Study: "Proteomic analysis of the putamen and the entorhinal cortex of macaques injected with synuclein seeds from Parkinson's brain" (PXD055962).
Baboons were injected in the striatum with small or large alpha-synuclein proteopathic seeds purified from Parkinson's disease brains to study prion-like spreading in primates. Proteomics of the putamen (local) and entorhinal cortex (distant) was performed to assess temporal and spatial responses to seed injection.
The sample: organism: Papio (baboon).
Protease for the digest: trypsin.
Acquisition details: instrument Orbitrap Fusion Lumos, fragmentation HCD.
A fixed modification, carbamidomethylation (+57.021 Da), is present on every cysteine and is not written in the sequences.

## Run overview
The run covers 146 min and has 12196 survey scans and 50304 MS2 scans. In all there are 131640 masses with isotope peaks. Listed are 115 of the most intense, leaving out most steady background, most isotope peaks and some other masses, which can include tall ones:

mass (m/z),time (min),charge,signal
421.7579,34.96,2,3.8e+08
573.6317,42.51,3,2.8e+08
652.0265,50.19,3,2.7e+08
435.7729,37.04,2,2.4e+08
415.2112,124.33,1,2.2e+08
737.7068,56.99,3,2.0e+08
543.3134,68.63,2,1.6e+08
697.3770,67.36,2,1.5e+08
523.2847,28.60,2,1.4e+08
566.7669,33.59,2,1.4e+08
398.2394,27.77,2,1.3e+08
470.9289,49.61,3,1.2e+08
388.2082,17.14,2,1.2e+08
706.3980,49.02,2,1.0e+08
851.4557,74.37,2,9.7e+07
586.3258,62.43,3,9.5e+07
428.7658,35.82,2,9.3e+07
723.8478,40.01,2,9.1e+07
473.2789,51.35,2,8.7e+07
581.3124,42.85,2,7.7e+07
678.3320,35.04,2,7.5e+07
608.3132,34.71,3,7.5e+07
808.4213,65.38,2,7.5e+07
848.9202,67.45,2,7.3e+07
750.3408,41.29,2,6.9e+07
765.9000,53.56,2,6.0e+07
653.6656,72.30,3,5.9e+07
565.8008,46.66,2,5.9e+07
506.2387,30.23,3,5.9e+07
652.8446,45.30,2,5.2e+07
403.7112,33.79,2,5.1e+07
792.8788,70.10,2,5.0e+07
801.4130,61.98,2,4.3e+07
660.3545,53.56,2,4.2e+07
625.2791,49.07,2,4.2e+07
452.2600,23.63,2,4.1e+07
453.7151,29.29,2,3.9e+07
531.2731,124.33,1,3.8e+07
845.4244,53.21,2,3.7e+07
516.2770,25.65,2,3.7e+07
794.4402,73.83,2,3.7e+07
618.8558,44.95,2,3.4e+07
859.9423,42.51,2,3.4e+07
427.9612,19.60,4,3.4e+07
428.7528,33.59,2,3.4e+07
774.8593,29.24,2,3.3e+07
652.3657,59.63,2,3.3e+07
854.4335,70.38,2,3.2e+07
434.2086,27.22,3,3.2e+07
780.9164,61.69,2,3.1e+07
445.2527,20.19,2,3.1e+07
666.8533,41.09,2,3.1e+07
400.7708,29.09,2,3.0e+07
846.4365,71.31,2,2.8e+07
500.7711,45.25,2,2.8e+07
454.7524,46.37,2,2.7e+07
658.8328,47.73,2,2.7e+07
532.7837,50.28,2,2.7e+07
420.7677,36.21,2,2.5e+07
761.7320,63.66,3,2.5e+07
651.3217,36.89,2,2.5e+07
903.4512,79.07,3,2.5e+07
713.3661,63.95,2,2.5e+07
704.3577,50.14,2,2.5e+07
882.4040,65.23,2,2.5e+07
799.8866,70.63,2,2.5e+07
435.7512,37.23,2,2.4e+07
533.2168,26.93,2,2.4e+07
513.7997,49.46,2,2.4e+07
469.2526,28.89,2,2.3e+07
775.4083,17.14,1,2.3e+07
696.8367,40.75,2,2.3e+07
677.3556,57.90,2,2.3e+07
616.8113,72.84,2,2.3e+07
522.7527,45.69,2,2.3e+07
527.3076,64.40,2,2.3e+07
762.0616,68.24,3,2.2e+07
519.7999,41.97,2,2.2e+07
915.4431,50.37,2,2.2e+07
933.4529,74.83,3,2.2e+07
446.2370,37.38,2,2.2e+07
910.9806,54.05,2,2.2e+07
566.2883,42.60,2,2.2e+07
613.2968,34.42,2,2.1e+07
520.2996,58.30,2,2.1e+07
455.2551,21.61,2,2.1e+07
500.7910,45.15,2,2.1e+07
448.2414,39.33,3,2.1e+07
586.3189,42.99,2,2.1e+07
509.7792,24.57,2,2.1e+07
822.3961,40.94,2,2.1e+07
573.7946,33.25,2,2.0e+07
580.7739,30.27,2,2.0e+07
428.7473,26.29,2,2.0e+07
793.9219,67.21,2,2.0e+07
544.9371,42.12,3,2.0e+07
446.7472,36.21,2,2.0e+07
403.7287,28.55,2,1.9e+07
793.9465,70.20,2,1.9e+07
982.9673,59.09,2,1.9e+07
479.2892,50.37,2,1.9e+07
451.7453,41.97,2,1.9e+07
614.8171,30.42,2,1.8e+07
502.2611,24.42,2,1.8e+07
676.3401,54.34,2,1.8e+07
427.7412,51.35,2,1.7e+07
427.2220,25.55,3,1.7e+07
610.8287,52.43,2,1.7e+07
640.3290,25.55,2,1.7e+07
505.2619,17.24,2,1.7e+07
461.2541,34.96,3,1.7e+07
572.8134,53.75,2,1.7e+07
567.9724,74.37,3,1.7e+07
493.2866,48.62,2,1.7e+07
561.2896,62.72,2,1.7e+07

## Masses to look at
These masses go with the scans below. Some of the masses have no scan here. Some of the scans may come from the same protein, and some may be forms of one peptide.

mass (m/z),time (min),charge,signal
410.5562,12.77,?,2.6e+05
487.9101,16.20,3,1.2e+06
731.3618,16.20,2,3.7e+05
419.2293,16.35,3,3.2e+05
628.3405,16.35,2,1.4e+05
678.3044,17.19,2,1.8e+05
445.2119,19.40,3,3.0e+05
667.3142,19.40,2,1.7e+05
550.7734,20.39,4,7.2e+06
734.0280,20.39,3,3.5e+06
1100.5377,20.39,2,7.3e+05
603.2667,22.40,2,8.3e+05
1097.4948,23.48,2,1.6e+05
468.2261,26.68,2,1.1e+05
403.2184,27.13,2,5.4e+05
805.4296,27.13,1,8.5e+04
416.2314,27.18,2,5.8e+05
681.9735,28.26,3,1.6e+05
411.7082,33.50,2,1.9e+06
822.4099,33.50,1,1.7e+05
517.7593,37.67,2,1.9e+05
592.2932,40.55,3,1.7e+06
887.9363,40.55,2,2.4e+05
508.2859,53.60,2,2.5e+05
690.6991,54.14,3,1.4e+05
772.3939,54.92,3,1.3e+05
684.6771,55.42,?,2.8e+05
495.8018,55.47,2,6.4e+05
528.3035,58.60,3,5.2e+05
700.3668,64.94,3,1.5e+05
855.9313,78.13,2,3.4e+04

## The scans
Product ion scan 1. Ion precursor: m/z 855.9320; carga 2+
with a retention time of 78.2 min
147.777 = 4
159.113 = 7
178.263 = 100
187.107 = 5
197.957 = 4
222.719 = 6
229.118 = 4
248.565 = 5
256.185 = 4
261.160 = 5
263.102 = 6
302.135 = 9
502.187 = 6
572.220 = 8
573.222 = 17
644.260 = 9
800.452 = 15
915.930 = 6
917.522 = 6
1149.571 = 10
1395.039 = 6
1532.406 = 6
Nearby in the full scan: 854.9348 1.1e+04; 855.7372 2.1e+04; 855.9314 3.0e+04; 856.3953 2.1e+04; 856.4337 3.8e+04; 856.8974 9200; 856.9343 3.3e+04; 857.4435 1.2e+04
Candidates:
* SVDFLDAYPSILDQK (high, 90%)
Interpreted peaks: 159.113 a2, 187.107 b2, 302.135 b3, 800.452 y7, 1149.571 y10

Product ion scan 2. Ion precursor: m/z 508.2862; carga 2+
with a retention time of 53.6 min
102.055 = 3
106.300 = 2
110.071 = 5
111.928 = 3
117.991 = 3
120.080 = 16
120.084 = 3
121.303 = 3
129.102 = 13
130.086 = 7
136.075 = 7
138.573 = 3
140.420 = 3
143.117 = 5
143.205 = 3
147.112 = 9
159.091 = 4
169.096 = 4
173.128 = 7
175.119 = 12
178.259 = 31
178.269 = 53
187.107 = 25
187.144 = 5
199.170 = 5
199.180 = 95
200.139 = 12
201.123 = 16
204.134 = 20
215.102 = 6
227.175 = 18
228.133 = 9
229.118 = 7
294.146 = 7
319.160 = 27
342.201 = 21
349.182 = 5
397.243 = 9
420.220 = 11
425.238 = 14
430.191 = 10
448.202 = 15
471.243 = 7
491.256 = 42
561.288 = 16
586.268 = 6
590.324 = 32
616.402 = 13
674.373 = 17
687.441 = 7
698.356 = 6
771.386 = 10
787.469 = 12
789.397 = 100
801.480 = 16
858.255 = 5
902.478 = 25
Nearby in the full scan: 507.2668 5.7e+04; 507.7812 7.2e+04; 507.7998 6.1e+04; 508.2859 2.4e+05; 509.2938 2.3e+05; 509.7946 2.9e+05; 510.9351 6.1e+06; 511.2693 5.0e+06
Candidates:
* IIDLLEN[+0.9840]GK (very high, 99%)
Interpreted peaks: 102.055 E immonium, 129.102 y1-H2O, 130.086 y1-NH3, 147.112 y1, 187.107 y2-NH3, 199.180 a2, 201.123 ID-CO internal, 204.134 y2, 227.175 b2, 229.118 ID internal, 319.160 y3, 342.201 b3, 430.191 y4-H2O, 448.202 y4, 471.243 DLLE internal, 561.288 y5, 674.373 y6, 771.386 y7-H2O, 789.397 y7, 902.478 y8

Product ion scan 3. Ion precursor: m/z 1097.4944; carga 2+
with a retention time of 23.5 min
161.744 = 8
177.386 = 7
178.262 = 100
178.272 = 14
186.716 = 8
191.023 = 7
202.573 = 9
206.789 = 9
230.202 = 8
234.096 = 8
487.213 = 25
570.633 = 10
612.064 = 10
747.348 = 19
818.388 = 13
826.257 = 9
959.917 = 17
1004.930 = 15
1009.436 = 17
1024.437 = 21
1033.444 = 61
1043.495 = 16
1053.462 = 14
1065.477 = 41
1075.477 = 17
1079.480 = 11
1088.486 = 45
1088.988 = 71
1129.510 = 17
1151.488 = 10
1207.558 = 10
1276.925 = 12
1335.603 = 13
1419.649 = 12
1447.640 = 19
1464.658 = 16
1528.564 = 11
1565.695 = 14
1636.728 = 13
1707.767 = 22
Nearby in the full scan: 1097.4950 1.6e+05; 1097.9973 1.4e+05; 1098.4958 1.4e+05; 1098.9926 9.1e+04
Candidates: unassigned

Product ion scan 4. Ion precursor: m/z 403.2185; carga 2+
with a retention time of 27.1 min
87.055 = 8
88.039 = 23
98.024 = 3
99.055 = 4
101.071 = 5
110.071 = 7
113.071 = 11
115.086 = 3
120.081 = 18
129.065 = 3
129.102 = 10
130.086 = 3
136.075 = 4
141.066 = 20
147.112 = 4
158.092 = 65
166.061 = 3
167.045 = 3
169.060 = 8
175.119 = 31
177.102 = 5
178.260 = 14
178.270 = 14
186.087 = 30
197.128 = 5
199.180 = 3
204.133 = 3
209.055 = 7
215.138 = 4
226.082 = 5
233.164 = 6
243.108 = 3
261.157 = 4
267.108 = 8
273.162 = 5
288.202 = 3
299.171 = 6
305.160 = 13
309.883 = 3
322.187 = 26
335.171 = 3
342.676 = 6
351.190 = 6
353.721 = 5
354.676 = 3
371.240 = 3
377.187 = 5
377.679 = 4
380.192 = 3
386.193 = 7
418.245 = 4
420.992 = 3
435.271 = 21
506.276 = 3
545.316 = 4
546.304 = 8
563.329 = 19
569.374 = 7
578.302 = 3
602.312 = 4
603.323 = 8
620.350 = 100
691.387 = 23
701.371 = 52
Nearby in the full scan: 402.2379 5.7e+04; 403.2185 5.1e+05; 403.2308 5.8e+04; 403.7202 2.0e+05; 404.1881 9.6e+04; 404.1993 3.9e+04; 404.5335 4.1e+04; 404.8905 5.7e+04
Candidates:
* NAGQIFR (very high, 99%)
Interpreted peaks: 87.055 a1, 101.071 Q immonium, 120.081 F immonium, 129.065 AG internal, 158.092 a2, 169.060 b2-NH3, 175.119 y1, 186.087 b2, 226.082 b3-NH3, 233.164 IF-CO internal, 243.108 b3, 261.157 IF internal, 299.171 GQI internal, 305.160 y2-NH3, 322.187 y2, 418.245 y3-NH3, 435.271 y3, 545.316 y4-H2O, 546.304 y4-NH3, 563.329 y4, 603.323 y5-NH3, 620.350 y5, 691.387 y6

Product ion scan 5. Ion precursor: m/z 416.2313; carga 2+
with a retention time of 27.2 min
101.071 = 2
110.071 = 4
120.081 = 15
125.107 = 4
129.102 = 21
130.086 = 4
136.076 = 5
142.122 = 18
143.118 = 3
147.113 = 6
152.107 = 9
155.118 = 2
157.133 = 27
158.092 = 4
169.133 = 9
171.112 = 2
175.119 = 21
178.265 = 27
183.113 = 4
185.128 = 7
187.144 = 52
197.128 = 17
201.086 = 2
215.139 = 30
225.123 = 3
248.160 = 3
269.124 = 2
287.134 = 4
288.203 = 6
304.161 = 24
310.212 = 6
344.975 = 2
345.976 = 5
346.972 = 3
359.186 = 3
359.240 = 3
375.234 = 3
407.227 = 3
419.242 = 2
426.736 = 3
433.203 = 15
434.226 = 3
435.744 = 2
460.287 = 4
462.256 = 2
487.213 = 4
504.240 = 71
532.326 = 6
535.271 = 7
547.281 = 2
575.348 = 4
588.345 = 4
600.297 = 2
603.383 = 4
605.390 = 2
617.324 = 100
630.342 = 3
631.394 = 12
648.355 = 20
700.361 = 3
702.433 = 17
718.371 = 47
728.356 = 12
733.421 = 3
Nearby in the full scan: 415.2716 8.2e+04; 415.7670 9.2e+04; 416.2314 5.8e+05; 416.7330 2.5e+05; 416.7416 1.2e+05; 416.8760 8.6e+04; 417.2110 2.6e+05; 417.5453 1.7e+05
Candidates:
* LTIAEER (high, 95%)
Interpreted peaks: 157.133 IA-CO internal, 158.092 y1-NH3, 175.119 y1, 185.128 IA internal, 187.144 a2, 197.128 b2-H2O, 201.086 AE internal, 215.139 b2, 287.134 y2-NH3, 304.161 y2, 310.212 b3-H2O, 407.227 parent-H2O++, 433.203 y3, 487.213 y4-NH3, 504.240 y4, 600.297 y5-NH3, 617.324 y5, 700.361 y6-H2O, 718.371 y6

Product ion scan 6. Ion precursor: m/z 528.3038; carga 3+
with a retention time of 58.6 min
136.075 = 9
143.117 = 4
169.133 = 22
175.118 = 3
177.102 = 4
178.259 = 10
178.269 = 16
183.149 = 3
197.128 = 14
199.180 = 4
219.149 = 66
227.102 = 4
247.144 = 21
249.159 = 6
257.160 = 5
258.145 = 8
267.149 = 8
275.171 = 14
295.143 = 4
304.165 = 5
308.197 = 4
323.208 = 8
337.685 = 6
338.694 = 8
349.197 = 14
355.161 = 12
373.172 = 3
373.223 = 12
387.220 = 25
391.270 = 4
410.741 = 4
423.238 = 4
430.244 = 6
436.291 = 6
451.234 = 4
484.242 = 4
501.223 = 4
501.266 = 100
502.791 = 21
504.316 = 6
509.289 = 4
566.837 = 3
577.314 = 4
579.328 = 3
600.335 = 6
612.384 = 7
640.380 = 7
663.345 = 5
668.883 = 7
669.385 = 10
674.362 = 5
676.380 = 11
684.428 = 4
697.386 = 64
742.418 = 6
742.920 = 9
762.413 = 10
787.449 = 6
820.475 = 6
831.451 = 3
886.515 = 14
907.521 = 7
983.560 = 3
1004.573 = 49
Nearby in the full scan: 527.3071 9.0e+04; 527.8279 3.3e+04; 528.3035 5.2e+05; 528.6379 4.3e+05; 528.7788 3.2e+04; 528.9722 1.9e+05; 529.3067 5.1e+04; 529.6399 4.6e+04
Candidates:
* VFGFKPPIPVPEQK (very high, 99%)
Interpreted peaks: 169.133 PV-CO internal, 197.128 PV internal, 219.149 a2, 227.102 PE internal, 247.144 b2, 257.160 y2-H2O, 258.145 y2-NH3, 275.171 y2, 304.165 b3, 308.197 PPI internal, 323.208 KPP internal, 338.694 b6++, 349.197 y6++, 355.161 PEQ internal, 373.223 FKP internal, 387.220 b7++, 423.238 a4, 430.244 GFKP internal, 436.291 KPPI internal, 451.234 b4, 484.242 y4-NH3, 501.266 y4, 502.791 y9++, 504.316 PPIPV internal, 566.837 y10++, 579.328 b5, 600.335 y5, 668.883 y12++, 669.385 y12++ iso1, 676.380 b6, 697.386 y6, 742.418 y13++, 742.920 y13++ iso1, 886.515 b8, 907.521 y8, 983.560 b9, 1004.573 y9

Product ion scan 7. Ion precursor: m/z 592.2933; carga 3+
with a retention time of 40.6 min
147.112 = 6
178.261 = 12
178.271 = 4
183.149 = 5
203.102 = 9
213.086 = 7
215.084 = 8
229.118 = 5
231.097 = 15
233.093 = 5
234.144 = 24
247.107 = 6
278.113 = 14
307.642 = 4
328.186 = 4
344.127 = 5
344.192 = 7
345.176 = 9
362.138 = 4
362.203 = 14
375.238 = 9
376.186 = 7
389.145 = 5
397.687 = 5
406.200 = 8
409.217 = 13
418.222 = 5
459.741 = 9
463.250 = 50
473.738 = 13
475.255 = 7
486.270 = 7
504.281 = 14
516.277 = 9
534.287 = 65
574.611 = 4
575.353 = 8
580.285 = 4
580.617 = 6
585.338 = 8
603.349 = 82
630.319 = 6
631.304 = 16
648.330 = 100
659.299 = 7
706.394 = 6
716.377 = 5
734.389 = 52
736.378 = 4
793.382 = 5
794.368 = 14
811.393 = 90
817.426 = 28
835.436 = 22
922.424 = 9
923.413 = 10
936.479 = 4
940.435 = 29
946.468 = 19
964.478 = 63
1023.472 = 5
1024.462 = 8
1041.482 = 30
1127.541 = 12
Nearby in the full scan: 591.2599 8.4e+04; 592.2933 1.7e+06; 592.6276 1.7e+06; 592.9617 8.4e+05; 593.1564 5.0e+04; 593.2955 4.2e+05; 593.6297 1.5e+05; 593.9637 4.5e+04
Candidates:
* KFVEVMTEYNATQSK (very high, 99%)
Interpreted peaks: 147.112 y1, 203.102 TE-CO internal, 213.086 TE-H2O internal, 215.084 MT-H2O internal, 229.118 VE internal, 231.097 TE internal, 233.093 MT internal, 234.144 y2, 278.113 YN internal, 328.186 VEV internal, 344.127 MTE-H2O internal, 344.192 y3-H2O, 345.176 y3-NH3, 362.138 MTE internal, 362.203 y3, 375.238 b3, 376.186 FVE internal, 397.687 y7-NH3++, 406.200 y7++, 409.217 b7-H2O++, 418.222 b7++, 463.250 y4, 473.738 b8-H2O++, 475.255 FVEV internal, 486.270 b4-H2O, 504.281 b4, 516.277 y5-H2O, 534.287 y5, 575.353 a5, 585.338 b5-H2O, 603.349 b5, 630.319 y6-H2O, 631.304 y6-NH3, 648.330 y6, 706.394 a6, 716.377 b6-H2O, 734.389 b6, 793.382 y7-H2O, 794.368 y7-NH3, 811.393 y7, 817.426 b7-H2O, 835.436 b7, 922.424 y8-H2O, 923.413 y8-NH3, 936.479 a8, 940.435 y8, 946.468 b8-H2O, 964.478 b8, 1023.472 y9-H2O, 1024.462 y9-NH3, 1041.482 y9, 1127.541 b9

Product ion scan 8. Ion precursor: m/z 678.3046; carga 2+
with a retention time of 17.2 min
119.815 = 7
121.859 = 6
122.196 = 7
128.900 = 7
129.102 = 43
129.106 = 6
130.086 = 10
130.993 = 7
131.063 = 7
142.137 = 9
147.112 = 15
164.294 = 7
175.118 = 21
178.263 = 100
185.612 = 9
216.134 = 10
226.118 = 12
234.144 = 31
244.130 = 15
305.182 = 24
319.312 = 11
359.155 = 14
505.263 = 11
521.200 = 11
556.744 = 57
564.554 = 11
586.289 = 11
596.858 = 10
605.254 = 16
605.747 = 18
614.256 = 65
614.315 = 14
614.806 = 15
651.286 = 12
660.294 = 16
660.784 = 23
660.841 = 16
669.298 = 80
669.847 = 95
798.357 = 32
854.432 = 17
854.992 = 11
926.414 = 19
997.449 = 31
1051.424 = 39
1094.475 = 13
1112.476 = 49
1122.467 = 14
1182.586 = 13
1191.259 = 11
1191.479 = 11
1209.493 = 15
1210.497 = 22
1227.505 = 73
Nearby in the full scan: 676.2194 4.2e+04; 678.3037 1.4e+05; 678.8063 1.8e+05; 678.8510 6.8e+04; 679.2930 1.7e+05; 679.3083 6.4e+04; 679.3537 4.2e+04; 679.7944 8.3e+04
Candidates:
* KDDAQAAEAEASK, carrying a sodium ion in place of a proton (+21.982 Da) at an undetermined site (high, 90%)
Interpreted peaks: 129.102 y1-H2O, 130.086 y1-NH3, 147.112 y1, 216.134 a2, 226.118 b2-H2O, 234.144 y2, 244.130 b2, 305.182 y3, 359.155 b3, 505.263 y5, 556.744 y11++, 605.254 b12++, 605.747 y12-NH3++, 614.256 y12++, 669.298 parent-H2O++, 798.357 y8, 926.414 y9, 997.449 y10, 1051.424 b10, 1094.475 y11-H2O, 1112.476 y11, 1122.467 b11, 1191.479 b12-H2O, 1209.493 b12, 1210.497 b12 iso1, 1227.505 y12

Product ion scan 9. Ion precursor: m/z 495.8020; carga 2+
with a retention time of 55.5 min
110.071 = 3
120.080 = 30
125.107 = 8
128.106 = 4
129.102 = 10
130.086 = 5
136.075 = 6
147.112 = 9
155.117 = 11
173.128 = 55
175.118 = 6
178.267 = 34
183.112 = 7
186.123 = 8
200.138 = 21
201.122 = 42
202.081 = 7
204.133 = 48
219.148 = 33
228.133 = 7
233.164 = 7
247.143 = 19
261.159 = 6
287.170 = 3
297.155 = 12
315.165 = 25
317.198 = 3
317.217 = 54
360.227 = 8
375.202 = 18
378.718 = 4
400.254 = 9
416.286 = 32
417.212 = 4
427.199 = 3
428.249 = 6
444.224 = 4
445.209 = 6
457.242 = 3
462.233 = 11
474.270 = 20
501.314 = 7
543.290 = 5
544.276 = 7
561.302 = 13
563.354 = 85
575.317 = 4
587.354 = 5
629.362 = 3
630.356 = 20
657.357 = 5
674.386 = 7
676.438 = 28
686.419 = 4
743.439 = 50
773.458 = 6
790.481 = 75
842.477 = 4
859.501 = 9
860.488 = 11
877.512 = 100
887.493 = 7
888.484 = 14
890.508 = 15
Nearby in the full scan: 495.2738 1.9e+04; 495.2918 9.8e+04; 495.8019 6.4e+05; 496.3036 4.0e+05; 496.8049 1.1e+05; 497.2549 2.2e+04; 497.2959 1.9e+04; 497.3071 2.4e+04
Candidates:
* LSNIFVIGK (very high, 99%)
Interpreted peaks: 120.080 F immonium, 129.102 y1-H2O, 130.086 y1-NH3, 147.112 y1, 173.128 a2, 183.112 b2-H2O, 186.123 y2-H2O, 200.138 NI-CO internal, 201.122 b2, 202.081 SN internal, 204.133 y2, 228.133 NI internal, 233.164 IF-CO internal, 261.159 IF internal, 287.170 a3, 297.155 b3-H2O, 315.165 b3, 317.217 y3, 375.202 NIF internal, 400.254 a4, 416.286 y4, 428.249 b4, 462.233 SNIF internal, 474.270 NIFV internal, 563.354 y5, 575.317 b5, 657.357 b6-NH3, 674.386 b6, 676.438 y6, 773.458 y7-NH3, 790.481 y7, 859.501 y8-H2O, 860.488 y8-NH3, 877.512 y8
Further peaks fit a co-eluting peptide: VFLENVIR (2+), giving 175.118 y1, 247.143 b2, 360.227 b3, 501.314 y4, 630.356 y5, 743.439 y6, 890.508 y7

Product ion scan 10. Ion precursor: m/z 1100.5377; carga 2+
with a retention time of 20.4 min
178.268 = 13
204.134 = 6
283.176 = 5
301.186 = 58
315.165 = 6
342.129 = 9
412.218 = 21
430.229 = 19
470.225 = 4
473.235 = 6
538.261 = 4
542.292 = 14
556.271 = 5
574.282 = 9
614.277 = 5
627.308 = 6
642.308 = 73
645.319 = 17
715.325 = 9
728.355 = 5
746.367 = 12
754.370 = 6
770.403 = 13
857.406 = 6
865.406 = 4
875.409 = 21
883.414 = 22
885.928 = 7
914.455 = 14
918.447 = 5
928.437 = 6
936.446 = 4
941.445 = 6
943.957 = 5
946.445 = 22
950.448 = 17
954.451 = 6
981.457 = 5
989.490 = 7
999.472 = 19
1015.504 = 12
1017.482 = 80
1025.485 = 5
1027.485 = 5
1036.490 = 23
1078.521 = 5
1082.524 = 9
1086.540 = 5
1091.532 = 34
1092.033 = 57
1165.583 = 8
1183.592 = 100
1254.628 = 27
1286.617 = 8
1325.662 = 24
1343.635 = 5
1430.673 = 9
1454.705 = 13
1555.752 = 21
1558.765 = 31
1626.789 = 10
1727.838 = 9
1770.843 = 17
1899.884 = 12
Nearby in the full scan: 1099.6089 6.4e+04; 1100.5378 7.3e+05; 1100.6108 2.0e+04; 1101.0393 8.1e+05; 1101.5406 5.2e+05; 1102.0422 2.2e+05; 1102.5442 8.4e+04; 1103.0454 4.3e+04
Candidates:
* KGEGTTATEAAPATGSKPDEPGK (very high, 99%)
Interpreted peaks: 204.134 y2, 283.176 y3-H2O, 301.186 y3, 315.165 b3, 342.129 PDE internal, 412.218 y4-H2O, 430.229 y4, 470.225 KPDE internal, 473.235 b5, 542.292 PATGSK internal, 556.271 b6-H2O, 574.282 b6, 627.308 b7-H2O, 642.308 y6, 645.319 b7, 728.355 b8-H2O, 746.367 b8, 770.403 y7, 857.406 b9-H2O, 875.409 b9, 885.928 b19++, 914.455 y9, 918.447 a10, 928.437 b10-H2O, 941.445 b20-H2O++, 946.445 b10, 950.448 b20++, 989.490 a11, 999.472 b11-H2O, 1015.504 y10, 1017.482 b11, 1027.485 b22++, 1036.490 y22++, 1086.540 y11, 1091.532 parent-H2O++, 1092.033 parent-NH3++, 1165.583 y12-H2O, 1183.592 y12, 1254.628 y13, 1286.617 b14, 1325.662 y14, 1343.635 b15, 1430.673 b16, 1454.705 y15, 1555.752 y16, 1558.765 b17, 1626.789 y17, 1727.838 y18, 1770.843 b19, 1899.884 b20

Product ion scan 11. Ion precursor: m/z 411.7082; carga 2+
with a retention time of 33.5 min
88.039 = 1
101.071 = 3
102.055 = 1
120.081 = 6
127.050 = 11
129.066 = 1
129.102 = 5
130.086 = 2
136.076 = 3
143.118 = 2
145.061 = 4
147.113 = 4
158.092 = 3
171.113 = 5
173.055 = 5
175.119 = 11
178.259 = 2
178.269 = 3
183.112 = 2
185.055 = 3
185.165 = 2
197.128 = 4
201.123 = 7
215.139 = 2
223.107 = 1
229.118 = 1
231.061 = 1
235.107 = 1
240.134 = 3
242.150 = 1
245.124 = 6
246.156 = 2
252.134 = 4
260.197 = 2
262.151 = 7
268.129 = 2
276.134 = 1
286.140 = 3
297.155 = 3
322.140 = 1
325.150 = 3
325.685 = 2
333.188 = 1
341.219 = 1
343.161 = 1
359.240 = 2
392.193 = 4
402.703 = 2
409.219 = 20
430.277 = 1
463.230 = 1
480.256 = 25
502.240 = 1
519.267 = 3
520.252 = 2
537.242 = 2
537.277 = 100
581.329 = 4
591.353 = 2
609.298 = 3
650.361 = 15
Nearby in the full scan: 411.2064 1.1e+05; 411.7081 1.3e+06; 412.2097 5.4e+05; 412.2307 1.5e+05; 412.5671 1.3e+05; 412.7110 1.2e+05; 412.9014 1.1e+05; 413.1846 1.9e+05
Candidates:
* GDLGAFSR (very high, 99%)
Interpreted peaks: 88.039 D immonium, 101.071 GA-CO internal, 120.081 F immonium, 129.066 GA internal, 143.118 LG-CO internal, 145.061 a2, 158.092 y1-NH3, 171.113 LG internal, 173.055 b2, 175.119 y1, 201.123 DL-CO internal, 229.118 DL internal, 235.107 FS internal, 242.150 LGA internal, 245.124 y2-NH3, 262.151 y2, 268.129 b3-H2O, 276.134 GAF internal, 286.140 b3, 325.150 b4-H2O, 325.685 y6++, 343.161 b4, 392.193 y3-NH3, 402.703 parent-H2O++, 409.219 y3, 463.230 y4-NH3, 480.256 y4, 519.267 y5-H2O, 520.252 y5-NH3, 537.277 y5, 650.361 y6

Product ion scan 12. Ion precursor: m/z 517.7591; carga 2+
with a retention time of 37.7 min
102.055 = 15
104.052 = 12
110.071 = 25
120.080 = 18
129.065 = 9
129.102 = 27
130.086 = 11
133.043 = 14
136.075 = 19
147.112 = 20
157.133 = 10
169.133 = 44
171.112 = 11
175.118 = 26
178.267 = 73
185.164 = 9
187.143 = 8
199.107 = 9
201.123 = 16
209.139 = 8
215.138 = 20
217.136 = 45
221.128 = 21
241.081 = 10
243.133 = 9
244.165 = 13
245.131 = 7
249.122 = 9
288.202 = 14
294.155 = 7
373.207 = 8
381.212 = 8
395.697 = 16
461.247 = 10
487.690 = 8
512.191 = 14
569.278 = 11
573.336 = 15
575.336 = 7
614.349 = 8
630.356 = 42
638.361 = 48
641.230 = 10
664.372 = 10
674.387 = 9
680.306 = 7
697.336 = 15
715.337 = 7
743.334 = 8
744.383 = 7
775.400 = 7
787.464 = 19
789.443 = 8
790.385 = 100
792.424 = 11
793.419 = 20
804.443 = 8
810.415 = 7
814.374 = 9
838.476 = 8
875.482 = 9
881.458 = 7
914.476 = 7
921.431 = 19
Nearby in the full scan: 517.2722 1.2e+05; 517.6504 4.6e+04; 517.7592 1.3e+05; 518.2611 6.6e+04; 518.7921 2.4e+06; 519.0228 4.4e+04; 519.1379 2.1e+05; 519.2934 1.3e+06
Candidates:
* LMCGGVEIR (very high, 99%)
Interpreted peaks: 102.055 E immonium, 104.052 M immonium, 133.043 C(cam) immonium, 175.118 y1, 217.136 a2, 245.131 b2, 288.202 y2, 395.697 y7++, 573.336 y5, 630.356 y6, 790.385 y7, 921.431 y8

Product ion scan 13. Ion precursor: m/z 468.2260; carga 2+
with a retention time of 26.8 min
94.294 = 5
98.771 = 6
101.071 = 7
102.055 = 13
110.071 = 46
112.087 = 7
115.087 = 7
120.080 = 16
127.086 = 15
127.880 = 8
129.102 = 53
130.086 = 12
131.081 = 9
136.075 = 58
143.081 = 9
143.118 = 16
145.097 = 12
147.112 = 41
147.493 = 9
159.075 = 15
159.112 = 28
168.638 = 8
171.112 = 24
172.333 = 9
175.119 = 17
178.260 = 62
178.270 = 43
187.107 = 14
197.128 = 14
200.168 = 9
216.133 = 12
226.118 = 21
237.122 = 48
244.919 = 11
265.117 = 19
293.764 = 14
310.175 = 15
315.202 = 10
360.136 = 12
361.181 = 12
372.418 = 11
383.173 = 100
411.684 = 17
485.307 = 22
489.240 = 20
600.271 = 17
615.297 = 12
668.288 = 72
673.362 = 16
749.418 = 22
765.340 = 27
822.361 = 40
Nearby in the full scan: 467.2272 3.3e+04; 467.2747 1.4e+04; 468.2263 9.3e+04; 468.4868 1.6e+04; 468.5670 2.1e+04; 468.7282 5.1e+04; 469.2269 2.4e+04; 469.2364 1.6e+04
Candidates:
* LGPDDQYK (very high, 99%)
Interpreted peaks: 101.071 Q immonium, 129.102 y1-H2O, 130.086 y1-NH3, 136.075 Y immonium, 143.118 a2, 147.112 y1, 171.112 b2, 310.175 y2, 383.173 y6++, 411.684 y7++, 668.288 y5, 765.340 y6, 822.361 y7

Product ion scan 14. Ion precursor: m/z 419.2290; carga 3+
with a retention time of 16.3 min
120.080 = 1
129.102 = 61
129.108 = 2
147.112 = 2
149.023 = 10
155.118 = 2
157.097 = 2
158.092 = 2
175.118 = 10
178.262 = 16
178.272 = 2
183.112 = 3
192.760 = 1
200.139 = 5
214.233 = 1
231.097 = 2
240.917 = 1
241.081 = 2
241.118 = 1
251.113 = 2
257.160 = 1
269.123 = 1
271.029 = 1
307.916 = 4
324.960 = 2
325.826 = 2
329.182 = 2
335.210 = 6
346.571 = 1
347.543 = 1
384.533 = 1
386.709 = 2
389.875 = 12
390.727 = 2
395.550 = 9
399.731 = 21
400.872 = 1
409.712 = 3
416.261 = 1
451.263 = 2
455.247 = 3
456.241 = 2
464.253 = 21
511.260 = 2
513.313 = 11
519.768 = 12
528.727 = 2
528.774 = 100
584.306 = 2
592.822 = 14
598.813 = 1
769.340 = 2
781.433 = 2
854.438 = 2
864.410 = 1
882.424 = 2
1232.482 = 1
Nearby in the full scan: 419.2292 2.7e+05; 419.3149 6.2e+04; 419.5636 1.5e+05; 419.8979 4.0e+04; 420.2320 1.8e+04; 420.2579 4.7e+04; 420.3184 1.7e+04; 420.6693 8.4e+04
Candidates:
* AKEEERPQIR (very high, 99%)
Interpreted peaks: 158.092 y1-NH3, 175.118 y1, 183.112 b2-NH3, 200.139 b2, 257.160 y4++, 329.182 b3, 335.210 y5++, 390.727 y6-H2O++, 395.550 y9+++, 399.731 y6++, 416.261 y3, 455.247 y7-H2O++, 464.253 y7++, 511.260 ERPQ internal, 513.313 y4, 519.768 y8-H2O++, 528.774 y8++, 584.306 y9-NH3++, 592.822 y9++, 781.433 y6-NH3

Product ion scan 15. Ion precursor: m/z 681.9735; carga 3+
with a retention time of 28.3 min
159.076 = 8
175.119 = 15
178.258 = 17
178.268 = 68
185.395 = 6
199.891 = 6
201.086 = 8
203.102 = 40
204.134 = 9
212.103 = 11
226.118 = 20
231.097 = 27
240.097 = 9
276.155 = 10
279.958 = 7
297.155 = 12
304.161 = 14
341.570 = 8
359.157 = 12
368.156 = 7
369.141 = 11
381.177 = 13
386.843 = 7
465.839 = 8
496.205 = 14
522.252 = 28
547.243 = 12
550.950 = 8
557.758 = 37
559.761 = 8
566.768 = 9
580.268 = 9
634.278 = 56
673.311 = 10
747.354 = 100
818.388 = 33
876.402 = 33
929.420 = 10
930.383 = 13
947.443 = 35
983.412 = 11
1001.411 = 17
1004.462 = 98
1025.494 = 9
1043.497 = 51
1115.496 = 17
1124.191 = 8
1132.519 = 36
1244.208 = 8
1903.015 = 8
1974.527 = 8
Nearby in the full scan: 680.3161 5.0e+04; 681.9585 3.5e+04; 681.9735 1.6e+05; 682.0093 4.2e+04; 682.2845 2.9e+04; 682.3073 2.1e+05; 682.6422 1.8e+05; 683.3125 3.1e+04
Candidates:
* GEGDAATEQAAPQAPASSEEK (high, 90%)
Interpreted peaks: 159.076 a2, 203.102 y3++, 276.155 y2, 297.155 APQ internal, 359.157 TEQ internal, 522.252 y10++, 747.354 y7, 818.388 y8, 929.420 y19++, 930.383 b10, 983.412 b11-H2O, 1001.411 b11, 1025.494 y10-H2O, 1043.497 y10

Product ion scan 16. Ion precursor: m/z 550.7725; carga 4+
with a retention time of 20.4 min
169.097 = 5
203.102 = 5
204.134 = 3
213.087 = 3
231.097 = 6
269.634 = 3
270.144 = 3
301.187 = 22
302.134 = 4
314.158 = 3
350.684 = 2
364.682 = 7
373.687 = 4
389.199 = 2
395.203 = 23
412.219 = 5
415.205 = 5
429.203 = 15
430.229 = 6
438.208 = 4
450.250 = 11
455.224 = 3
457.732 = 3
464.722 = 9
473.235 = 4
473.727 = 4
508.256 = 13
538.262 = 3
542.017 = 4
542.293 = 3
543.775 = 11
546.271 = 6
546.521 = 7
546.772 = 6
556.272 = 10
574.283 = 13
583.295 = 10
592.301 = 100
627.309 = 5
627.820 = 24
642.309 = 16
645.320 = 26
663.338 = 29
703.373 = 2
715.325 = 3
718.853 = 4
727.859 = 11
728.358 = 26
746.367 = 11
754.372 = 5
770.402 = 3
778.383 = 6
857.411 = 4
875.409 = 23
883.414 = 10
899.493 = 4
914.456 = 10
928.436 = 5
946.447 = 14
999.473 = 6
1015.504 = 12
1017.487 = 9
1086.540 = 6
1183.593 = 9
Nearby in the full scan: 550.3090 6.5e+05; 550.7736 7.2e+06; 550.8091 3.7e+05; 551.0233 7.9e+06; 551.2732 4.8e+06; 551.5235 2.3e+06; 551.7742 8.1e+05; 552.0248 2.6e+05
The same neutral mass as scan 10, at another charge and at about the same time. Recurring here: scan 10's y3, y4, y6, y7, y9, y10, y11 and y12.
Candidates:
* KGEGTTATEAAPATGSKPDEPGK (very high, 99%)
Interpreted peaks: 169.097 b2-NH3, 203.102 TT internal, 204.134 y2, 213.087 PD internal, 231.097 TE internal, 270.144 PAT internal, 301.187 y3, 302.134 ATE internal, 314.158 b7-H2O++, 364.682 b8-H2O++, 373.687 b8++, 395.203 y12+++, 412.219 y4-H2O, 429.203 b9-H2O++, 430.229 y4, 438.208 b9++, 455.224 b5-H2O, 457.732 y9++, 464.722 b10-H2O++, 473.235 b5, 473.727 b10++, 508.256 y10++, 542.293 PATGSK internal, 543.775 y11++, 546.271 parent-H2O++++, 546.521 parent-NH3++++, 546.772 parent-NH3++++ iso1, 556.272 b6-H2O, 574.283 b6, 583.295 y12-H2O++, 592.301 y12++, 627.309 b7-H2O, 627.820 y13++, 642.309 y6, 645.320 b7, 663.338 y14++, 718.853 y15-H2O++, 727.859 y15++, 728.358 b8-H2O, 746.367 b8, 770.402 y7, 778.383 y16++, 875.409 b9, 914.456 y9, 928.436 b10-H2O, 946.447 b10, 999.473 b11-H2O, 1015.504 y10, 1017.487 b11, 1086.540 y11, 1183.593 y12

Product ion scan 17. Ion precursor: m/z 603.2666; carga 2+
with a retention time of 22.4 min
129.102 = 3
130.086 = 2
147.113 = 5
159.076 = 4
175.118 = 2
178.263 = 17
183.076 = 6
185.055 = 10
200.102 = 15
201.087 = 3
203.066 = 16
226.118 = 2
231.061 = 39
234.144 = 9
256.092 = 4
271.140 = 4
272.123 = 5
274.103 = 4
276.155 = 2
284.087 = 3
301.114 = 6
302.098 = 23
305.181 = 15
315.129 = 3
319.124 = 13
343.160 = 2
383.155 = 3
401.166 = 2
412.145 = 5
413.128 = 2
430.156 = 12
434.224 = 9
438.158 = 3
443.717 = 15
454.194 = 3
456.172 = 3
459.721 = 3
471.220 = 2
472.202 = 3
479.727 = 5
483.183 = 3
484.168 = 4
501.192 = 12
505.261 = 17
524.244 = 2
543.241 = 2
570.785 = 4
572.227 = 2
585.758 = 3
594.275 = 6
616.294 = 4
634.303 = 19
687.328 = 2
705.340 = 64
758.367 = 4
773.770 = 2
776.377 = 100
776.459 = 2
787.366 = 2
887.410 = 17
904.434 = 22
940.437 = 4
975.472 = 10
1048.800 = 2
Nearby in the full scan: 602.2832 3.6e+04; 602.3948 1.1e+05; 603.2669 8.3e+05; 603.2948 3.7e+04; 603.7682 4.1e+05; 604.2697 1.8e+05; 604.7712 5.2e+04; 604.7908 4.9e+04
Relative to scan 8, the neutral mass is about 150.08 Da lighter. The peaks in common include scan 8's y1, y2, y3 and y5.
Candidates:
* DDAQAAEAEASK (very high, 99%)
Interpreted peaks: 129.102 y1-H2O, 130.086 y1-NH3, 147.113 y1, 159.076 AS internal, 183.076 AE-H2O internal, 200.102 AQ internal, 201.087 AE internal, 203.066 a2, 231.061 b2, 234.144 y2, 271.140 AQA internal, 272.123 AAE internal, 274.103 a3, 284.087 b3-H2O, 302.098 b3, 305.181 y3, 315.129 DAQ internal, 343.160 AAEA internal, 401.166 AEAE internal, 412.145 b4-H2O, 413.128 b4-NH3, 430.156 b4, 434.224 y4, 443.717 y9-H2O++, 479.727 y10-NH3++, 483.183 b5-H2O, 484.168 b5-NH3, 501.192 b5, 505.261 y5, 572.227 b6, 616.294 y6-H2O, 634.303 y6, 687.328 y7-H2O, 705.340 y7, 758.367 y8-H2O, 776.377 y8, 887.410 y9-NH3, 904.434 y9, 975.472 y10

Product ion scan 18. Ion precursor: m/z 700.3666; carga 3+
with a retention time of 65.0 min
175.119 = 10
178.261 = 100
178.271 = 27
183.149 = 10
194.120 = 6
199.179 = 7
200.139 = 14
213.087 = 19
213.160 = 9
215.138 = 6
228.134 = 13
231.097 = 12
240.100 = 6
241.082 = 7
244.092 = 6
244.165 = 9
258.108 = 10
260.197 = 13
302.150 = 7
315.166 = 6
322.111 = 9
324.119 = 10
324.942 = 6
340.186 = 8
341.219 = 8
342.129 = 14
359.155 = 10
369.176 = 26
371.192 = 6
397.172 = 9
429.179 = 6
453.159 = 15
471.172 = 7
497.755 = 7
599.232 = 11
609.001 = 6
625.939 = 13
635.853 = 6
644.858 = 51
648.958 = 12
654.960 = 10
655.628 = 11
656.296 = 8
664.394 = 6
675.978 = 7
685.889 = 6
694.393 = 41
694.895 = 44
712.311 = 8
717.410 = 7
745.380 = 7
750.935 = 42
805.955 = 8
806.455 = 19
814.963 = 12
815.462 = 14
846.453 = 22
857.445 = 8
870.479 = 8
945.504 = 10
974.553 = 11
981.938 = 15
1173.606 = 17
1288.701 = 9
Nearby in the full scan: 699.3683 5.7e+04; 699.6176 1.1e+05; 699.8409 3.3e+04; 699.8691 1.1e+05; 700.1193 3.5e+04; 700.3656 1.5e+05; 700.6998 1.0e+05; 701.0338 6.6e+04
Candidates:
* [-17.0265]-QETEQLVSNLKEENTLLK (very high, 99%)
Interpreted peaks: 213.087 a2, 241.082 b2, 260.197 y2, 315.166 SNL internal, 324.119 b3-H2O, 341.219 QLV internal, 342.129 b3, 359.155 TEQ internal, 371.192 EQL internal, 453.159 b4-H2O, 471.172 b4, 599.232 b5, 635.853 y11-H2O++, 644.858 y11++, 685.889 y12-NH3++, 694.393 y12++, 694.895 y12++ iso1, 712.311 b6, 717.410 y6, 750.935 y13++, 805.955 y14-H2O++, 806.455 y14-NH3++, 814.963 y14++, 815.462 y14++ iso1, 846.453 y7, 870.479 y15-H2O++, 974.553 y8, 1288.701 y11

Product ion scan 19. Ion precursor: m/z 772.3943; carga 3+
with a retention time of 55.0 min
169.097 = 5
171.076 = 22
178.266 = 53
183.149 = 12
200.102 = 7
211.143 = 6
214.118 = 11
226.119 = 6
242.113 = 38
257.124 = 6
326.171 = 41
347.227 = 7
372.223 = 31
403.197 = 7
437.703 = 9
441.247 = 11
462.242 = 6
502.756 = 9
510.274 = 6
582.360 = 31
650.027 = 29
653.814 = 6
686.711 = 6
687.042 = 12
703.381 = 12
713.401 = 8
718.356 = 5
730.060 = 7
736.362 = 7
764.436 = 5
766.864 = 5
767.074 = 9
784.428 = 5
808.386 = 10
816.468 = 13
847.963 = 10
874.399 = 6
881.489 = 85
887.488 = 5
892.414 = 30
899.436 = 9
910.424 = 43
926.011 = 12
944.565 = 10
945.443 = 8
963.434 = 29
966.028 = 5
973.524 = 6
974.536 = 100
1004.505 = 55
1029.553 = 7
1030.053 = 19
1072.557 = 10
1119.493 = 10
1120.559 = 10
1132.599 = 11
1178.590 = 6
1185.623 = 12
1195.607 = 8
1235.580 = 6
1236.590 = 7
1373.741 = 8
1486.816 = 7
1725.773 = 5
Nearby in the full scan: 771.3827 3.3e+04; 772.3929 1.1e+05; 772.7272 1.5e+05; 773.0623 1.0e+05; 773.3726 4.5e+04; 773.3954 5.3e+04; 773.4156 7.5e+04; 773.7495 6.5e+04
Candidates:
* TPGPPSAQSSPIDAQPAMPLPQK (high, 90%)
Interpreted peaks: 326.171 PID internal, 372.223 y3, 441.247 y8++, 510.274 PAMPL internal, 582.360 y5, 703.381 y13++, 713.401 y6, 718.356 b8-H2O, 736.362 b8, 784.428 y7, 881.489 y8, 892.414 b10-H2O, 910.424 b10, 1120.559 b12, 1178.590 y11-NH3, 1195.607 y11, 1235.580 b13, 1236.590 b13 iso1

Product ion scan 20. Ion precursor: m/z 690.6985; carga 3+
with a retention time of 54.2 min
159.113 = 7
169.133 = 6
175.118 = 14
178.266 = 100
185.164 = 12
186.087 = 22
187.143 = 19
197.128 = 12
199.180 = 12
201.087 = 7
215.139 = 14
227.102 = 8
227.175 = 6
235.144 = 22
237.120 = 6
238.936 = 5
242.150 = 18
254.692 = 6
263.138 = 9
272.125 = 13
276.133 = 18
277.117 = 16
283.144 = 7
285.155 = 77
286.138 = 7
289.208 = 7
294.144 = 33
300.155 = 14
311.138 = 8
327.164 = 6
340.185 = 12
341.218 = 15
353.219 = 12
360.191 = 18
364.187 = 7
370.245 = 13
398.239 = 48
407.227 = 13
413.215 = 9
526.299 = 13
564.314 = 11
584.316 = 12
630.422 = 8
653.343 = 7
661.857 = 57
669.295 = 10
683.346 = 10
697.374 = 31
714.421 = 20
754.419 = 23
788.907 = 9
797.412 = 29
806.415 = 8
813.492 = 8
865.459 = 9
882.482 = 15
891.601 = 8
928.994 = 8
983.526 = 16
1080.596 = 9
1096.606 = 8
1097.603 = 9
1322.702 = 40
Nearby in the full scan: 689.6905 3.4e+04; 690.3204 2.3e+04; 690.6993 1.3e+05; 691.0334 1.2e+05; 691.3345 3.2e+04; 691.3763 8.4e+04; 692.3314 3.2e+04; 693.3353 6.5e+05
Candidates:
* LTYVAEAPELTQGLSNVHK (very high, 99%)
Interpreted peaks: 187.143 a2, 197.128 b2-H2O, 215.139 b2, 272.125 AEA internal, 300.155 VAE internal, 340.185 PEL internal, 360.191 b3-H2O, 364.187 TYV internal, 584.316 y5, 653.343 y12-NH3++, 661.857 y12++, 697.374 y13++, 754.419 y7, 788.907 y15-NH3++, 797.412 y15++, 865.459 y8-NH3, 882.482 y8, 983.526 y9, 1096.606 y10, 1097.603 y10 iso1, 1322.702 y12

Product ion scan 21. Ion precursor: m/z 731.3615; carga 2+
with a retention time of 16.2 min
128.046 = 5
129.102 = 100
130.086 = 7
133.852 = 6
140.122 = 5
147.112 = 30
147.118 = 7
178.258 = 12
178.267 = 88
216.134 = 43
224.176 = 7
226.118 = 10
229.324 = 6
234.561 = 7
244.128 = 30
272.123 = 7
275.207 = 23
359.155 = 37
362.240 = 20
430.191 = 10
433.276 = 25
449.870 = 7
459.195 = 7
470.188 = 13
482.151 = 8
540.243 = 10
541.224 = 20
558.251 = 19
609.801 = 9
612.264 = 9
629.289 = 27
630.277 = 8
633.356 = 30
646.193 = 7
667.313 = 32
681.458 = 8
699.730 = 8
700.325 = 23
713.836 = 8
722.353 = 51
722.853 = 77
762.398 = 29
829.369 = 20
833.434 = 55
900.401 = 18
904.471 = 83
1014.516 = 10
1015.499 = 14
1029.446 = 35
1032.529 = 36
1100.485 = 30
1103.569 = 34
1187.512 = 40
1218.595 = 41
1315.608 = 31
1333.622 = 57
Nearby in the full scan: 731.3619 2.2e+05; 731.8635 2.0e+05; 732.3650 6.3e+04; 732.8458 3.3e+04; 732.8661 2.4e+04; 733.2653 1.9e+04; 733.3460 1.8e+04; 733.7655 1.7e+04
Compared with scan 8, the neutral mass is about 106.11 Da heavier. The peaks in common include scan 8's b2, b3 and y1. Shifted by that mass: that scan's b12 to 1315.608 (b13 here), y8 to 904.471 (y9 here), y9 to 1032.529 (y10 here), y10 to 1103.569 (y11 here), y11 to 1218.595 (y12 here).
Candidates:
* KDDAQAAEAEASKK (very high, 99%)
Interpreted peaks: 129.102 y1-H2O, 130.086 y1-NH3, 147.112 y1, 216.134 a2, 226.118 b2-H2O, 244.128 b2, 272.123 AAE internal, 275.207 y2, 359.155 b3, 362.240 y3, 430.191 b4, 433.276 y4, 540.243 b5-H2O, 541.224 b5-NH3, 558.251 b5, 609.801 y12++, 612.264 b6-NH3, 629.289 b6, 633.356 y6, 667.313 y13++, 700.325 b7, 722.353 parent-H2O++, 722.853 parent-NH3++, 762.398 y7, 829.369 b8, 833.434 y8, 900.401 b9, 904.471 y9, 1014.516 y10-H2O, 1015.499 y10-NH3, 1029.446 b10, 1032.529 y10, 1100.485 b11, 1103.569 y11, 1187.512 b12, 1218.595 y12, 1315.608 b13, 1333.622 y13

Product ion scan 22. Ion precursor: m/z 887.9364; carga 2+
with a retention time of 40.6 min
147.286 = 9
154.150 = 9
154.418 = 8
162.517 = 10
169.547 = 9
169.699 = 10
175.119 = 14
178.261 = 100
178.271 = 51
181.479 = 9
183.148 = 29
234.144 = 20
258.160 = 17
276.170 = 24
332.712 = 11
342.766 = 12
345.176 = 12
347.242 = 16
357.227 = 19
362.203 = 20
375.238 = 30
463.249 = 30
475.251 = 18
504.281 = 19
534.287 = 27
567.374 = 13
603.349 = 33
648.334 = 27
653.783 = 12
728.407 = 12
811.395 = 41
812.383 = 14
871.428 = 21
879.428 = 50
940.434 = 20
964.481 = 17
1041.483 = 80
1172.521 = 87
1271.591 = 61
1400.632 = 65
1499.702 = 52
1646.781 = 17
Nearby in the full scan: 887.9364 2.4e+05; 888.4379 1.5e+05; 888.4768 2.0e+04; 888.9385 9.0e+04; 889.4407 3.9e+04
Same neutral mass as scan 7, at another charge and at about the same time. Recurring here: that scan's y2, y3, y4, y5, y6, y7, y8 and y9.
Candidates:
* KFVEVMTEYNATQSK (very high, 99%)
Interpreted peaks: 234.144 y2, 258.160 b2-H2O, 276.170 b2, 345.176 y3-NH3, 347.242 a3, 357.227 b3-H2O, 362.203 y3, 375.238 b3, 463.249 y4, 475.251 FVEV internal, 504.281 b4, 534.287 y5, 603.349 b5, 648.334 y6, 811.395 y7, 879.428 parent-NH3++, 940.434 y8, 964.481 b8, 1041.483 y9, 1172.521 y10, 1271.591 y11, 1400.632 y12, 1499.702 y13, 1646.781 y14

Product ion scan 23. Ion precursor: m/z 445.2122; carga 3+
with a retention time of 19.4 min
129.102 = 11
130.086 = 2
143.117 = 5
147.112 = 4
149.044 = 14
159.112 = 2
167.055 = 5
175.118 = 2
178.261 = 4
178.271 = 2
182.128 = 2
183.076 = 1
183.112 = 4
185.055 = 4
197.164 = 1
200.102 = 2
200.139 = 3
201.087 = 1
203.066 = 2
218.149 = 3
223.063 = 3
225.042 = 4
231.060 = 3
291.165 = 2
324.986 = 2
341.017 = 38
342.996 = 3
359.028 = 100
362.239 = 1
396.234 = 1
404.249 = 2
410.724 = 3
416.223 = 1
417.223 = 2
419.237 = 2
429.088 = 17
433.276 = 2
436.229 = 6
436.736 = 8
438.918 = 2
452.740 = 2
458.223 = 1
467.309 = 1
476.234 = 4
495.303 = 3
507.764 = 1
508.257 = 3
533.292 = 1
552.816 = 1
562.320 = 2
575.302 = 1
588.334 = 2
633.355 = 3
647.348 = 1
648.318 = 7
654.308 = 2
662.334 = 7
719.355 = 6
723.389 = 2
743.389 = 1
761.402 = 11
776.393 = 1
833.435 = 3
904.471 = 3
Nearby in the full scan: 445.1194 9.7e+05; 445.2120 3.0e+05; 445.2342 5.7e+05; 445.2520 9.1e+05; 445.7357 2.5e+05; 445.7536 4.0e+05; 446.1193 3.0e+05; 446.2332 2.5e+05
Compared with scan 21, the neutral mass is about 128.09 Da lighter. The peaks in common include that scan's y1, y3, y4, y6, y8 and y9. Shifted by that mass: that scan's b3 to 231.060 (b2 here).
Candidates:
* DDAQAAEAEASKK (high, 90%)
Interpreted peaks: 129.102 y1-H2O, 130.086 y1-NH3, 147.112 y1, 203.066 a2, 231.060 b2, 362.239 y3, 417.223 y8++, 433.276 y4, 452.740 y9++, 507.764 y10-H2O++, 508.257 y10-NH3++, 562.320 y5, 633.355 y6, 833.435 y8, 904.471 y9
Further peaks fit a co-eluting peptide: KLDELGSK (2+), giving 291.165 y3, 404.249 y4, 533.292 y5, 648.318 y6, 743.389 b7, 761.402 y7

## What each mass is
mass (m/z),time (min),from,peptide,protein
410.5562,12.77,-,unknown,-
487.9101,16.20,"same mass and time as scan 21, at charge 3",KDDAQAAEAEASKK,GAP43
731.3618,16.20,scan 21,KDDAQAAEAEASKK,GAP43
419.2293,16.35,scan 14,AKEEERPQIR,Unconventional myosin-Va (A0A2I3LUX1)
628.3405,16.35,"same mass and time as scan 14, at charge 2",AKEEERPQIR,Unconventional myosin-Va (A0A2I3LUX1)
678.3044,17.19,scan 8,"KDDAQAAEAEASK and a sodium ion in place of a proton (+21.982 Da), position not fixed by the fragments",GAP43
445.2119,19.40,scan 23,DDAQAAEAEASKK,GAP43
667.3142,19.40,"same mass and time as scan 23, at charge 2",DDAQAAEAEASKK,GAP43
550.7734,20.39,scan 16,KGEGTTATEAAPATGSKPDEPGK,GAP43
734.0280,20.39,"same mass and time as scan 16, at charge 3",KGEGTTATEAAPATGSKPDEPGK,GAP43
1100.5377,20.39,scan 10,KGEGTTATEAAPATGSKPDEPGK,GAP43
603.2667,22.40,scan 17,DDAQAAEAEASK,GAP43
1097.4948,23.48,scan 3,unknown,-
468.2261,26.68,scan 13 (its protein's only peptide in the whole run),LGPDDQYK,Cytochrome c oxidase subunit NDUFA4 (A0A8I5R292) (rests on one peptide)
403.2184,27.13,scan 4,NAGQIFR,SYNJ1
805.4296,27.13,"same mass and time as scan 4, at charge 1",NAGQIFR,SYNJ1
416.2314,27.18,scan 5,LTIAEER,40S ribosomal protein S4 (A0A096MLU8)
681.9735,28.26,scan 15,GEGDAATEQAAPQAPASSEEK,GAP43
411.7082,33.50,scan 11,GDLGAFSR,PIN1
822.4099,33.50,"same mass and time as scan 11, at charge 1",GDLGAFSR,PIN1
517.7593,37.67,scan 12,LMCGGVEIR,SYNJ1
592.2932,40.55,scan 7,KFVEVMTEYNATQSK,STX1B
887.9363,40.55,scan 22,KFVEVMTEYNATQSK,STX1B
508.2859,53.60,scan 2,IIDLLEN[+0.9840]GK,PGM2L1
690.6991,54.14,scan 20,LTYVAEAPELTQGLSNVHK,NOS1
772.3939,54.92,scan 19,TPGPPSAQSSPIDAQPAMPLPQK,SYNJ1
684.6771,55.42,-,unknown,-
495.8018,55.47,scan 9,LSNIFVIGK,40S ribosomal protein S4 (A0A096MLU8)
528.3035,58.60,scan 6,VFGFKPPIPVPEQK,PGM2L1
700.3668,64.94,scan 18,[-17.0265]-QETEQLVSNLKEENTLLK,Unconventional myosin-Va (A0A2I3LUX1)
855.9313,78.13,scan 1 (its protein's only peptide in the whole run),SVDFLDAYPSILDQK,ACOX3 (rests on one peptide)

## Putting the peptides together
- Scans 2 and 6: 2 peptides of Glucose 1,6-bisphosphate synthase (PGM2L1, A0A096MUB3, Papio anubis). These scans cover residues 279-292 and 419-427 of its 622 residues.
- Scans 4, 12 and 19: 3 peptides of Synaptojanin-1 (SYNJ1, A0A2I3MT38, Papio anubis). These scans cover residues 260-268, 843-849 and 1153-1175 of its 1389 residues.
- Scans 5 and 9: 2 peptides of 40S ribosomal protein S4 (A0A096MLU8, Papio anubis). These scans cover residues 222-230 and 246-252 of its 263 residues.
- Scans 8, 10, 15, 16, 17, 21 and 23: 6 peptides of Neuromodulin (GAP43, A0A8I5N5I7, Papio anubis). These scans cover residues 91-104, 116-138 and 149-169 of its 273 residues.
- Scans 14 and 18: 2 peptides of Unconventional myosin-Va (A0A2I3LUX1, Papio anubis). These scans cover residues 1018-1035 and 1188-1197 of its 1855 residues.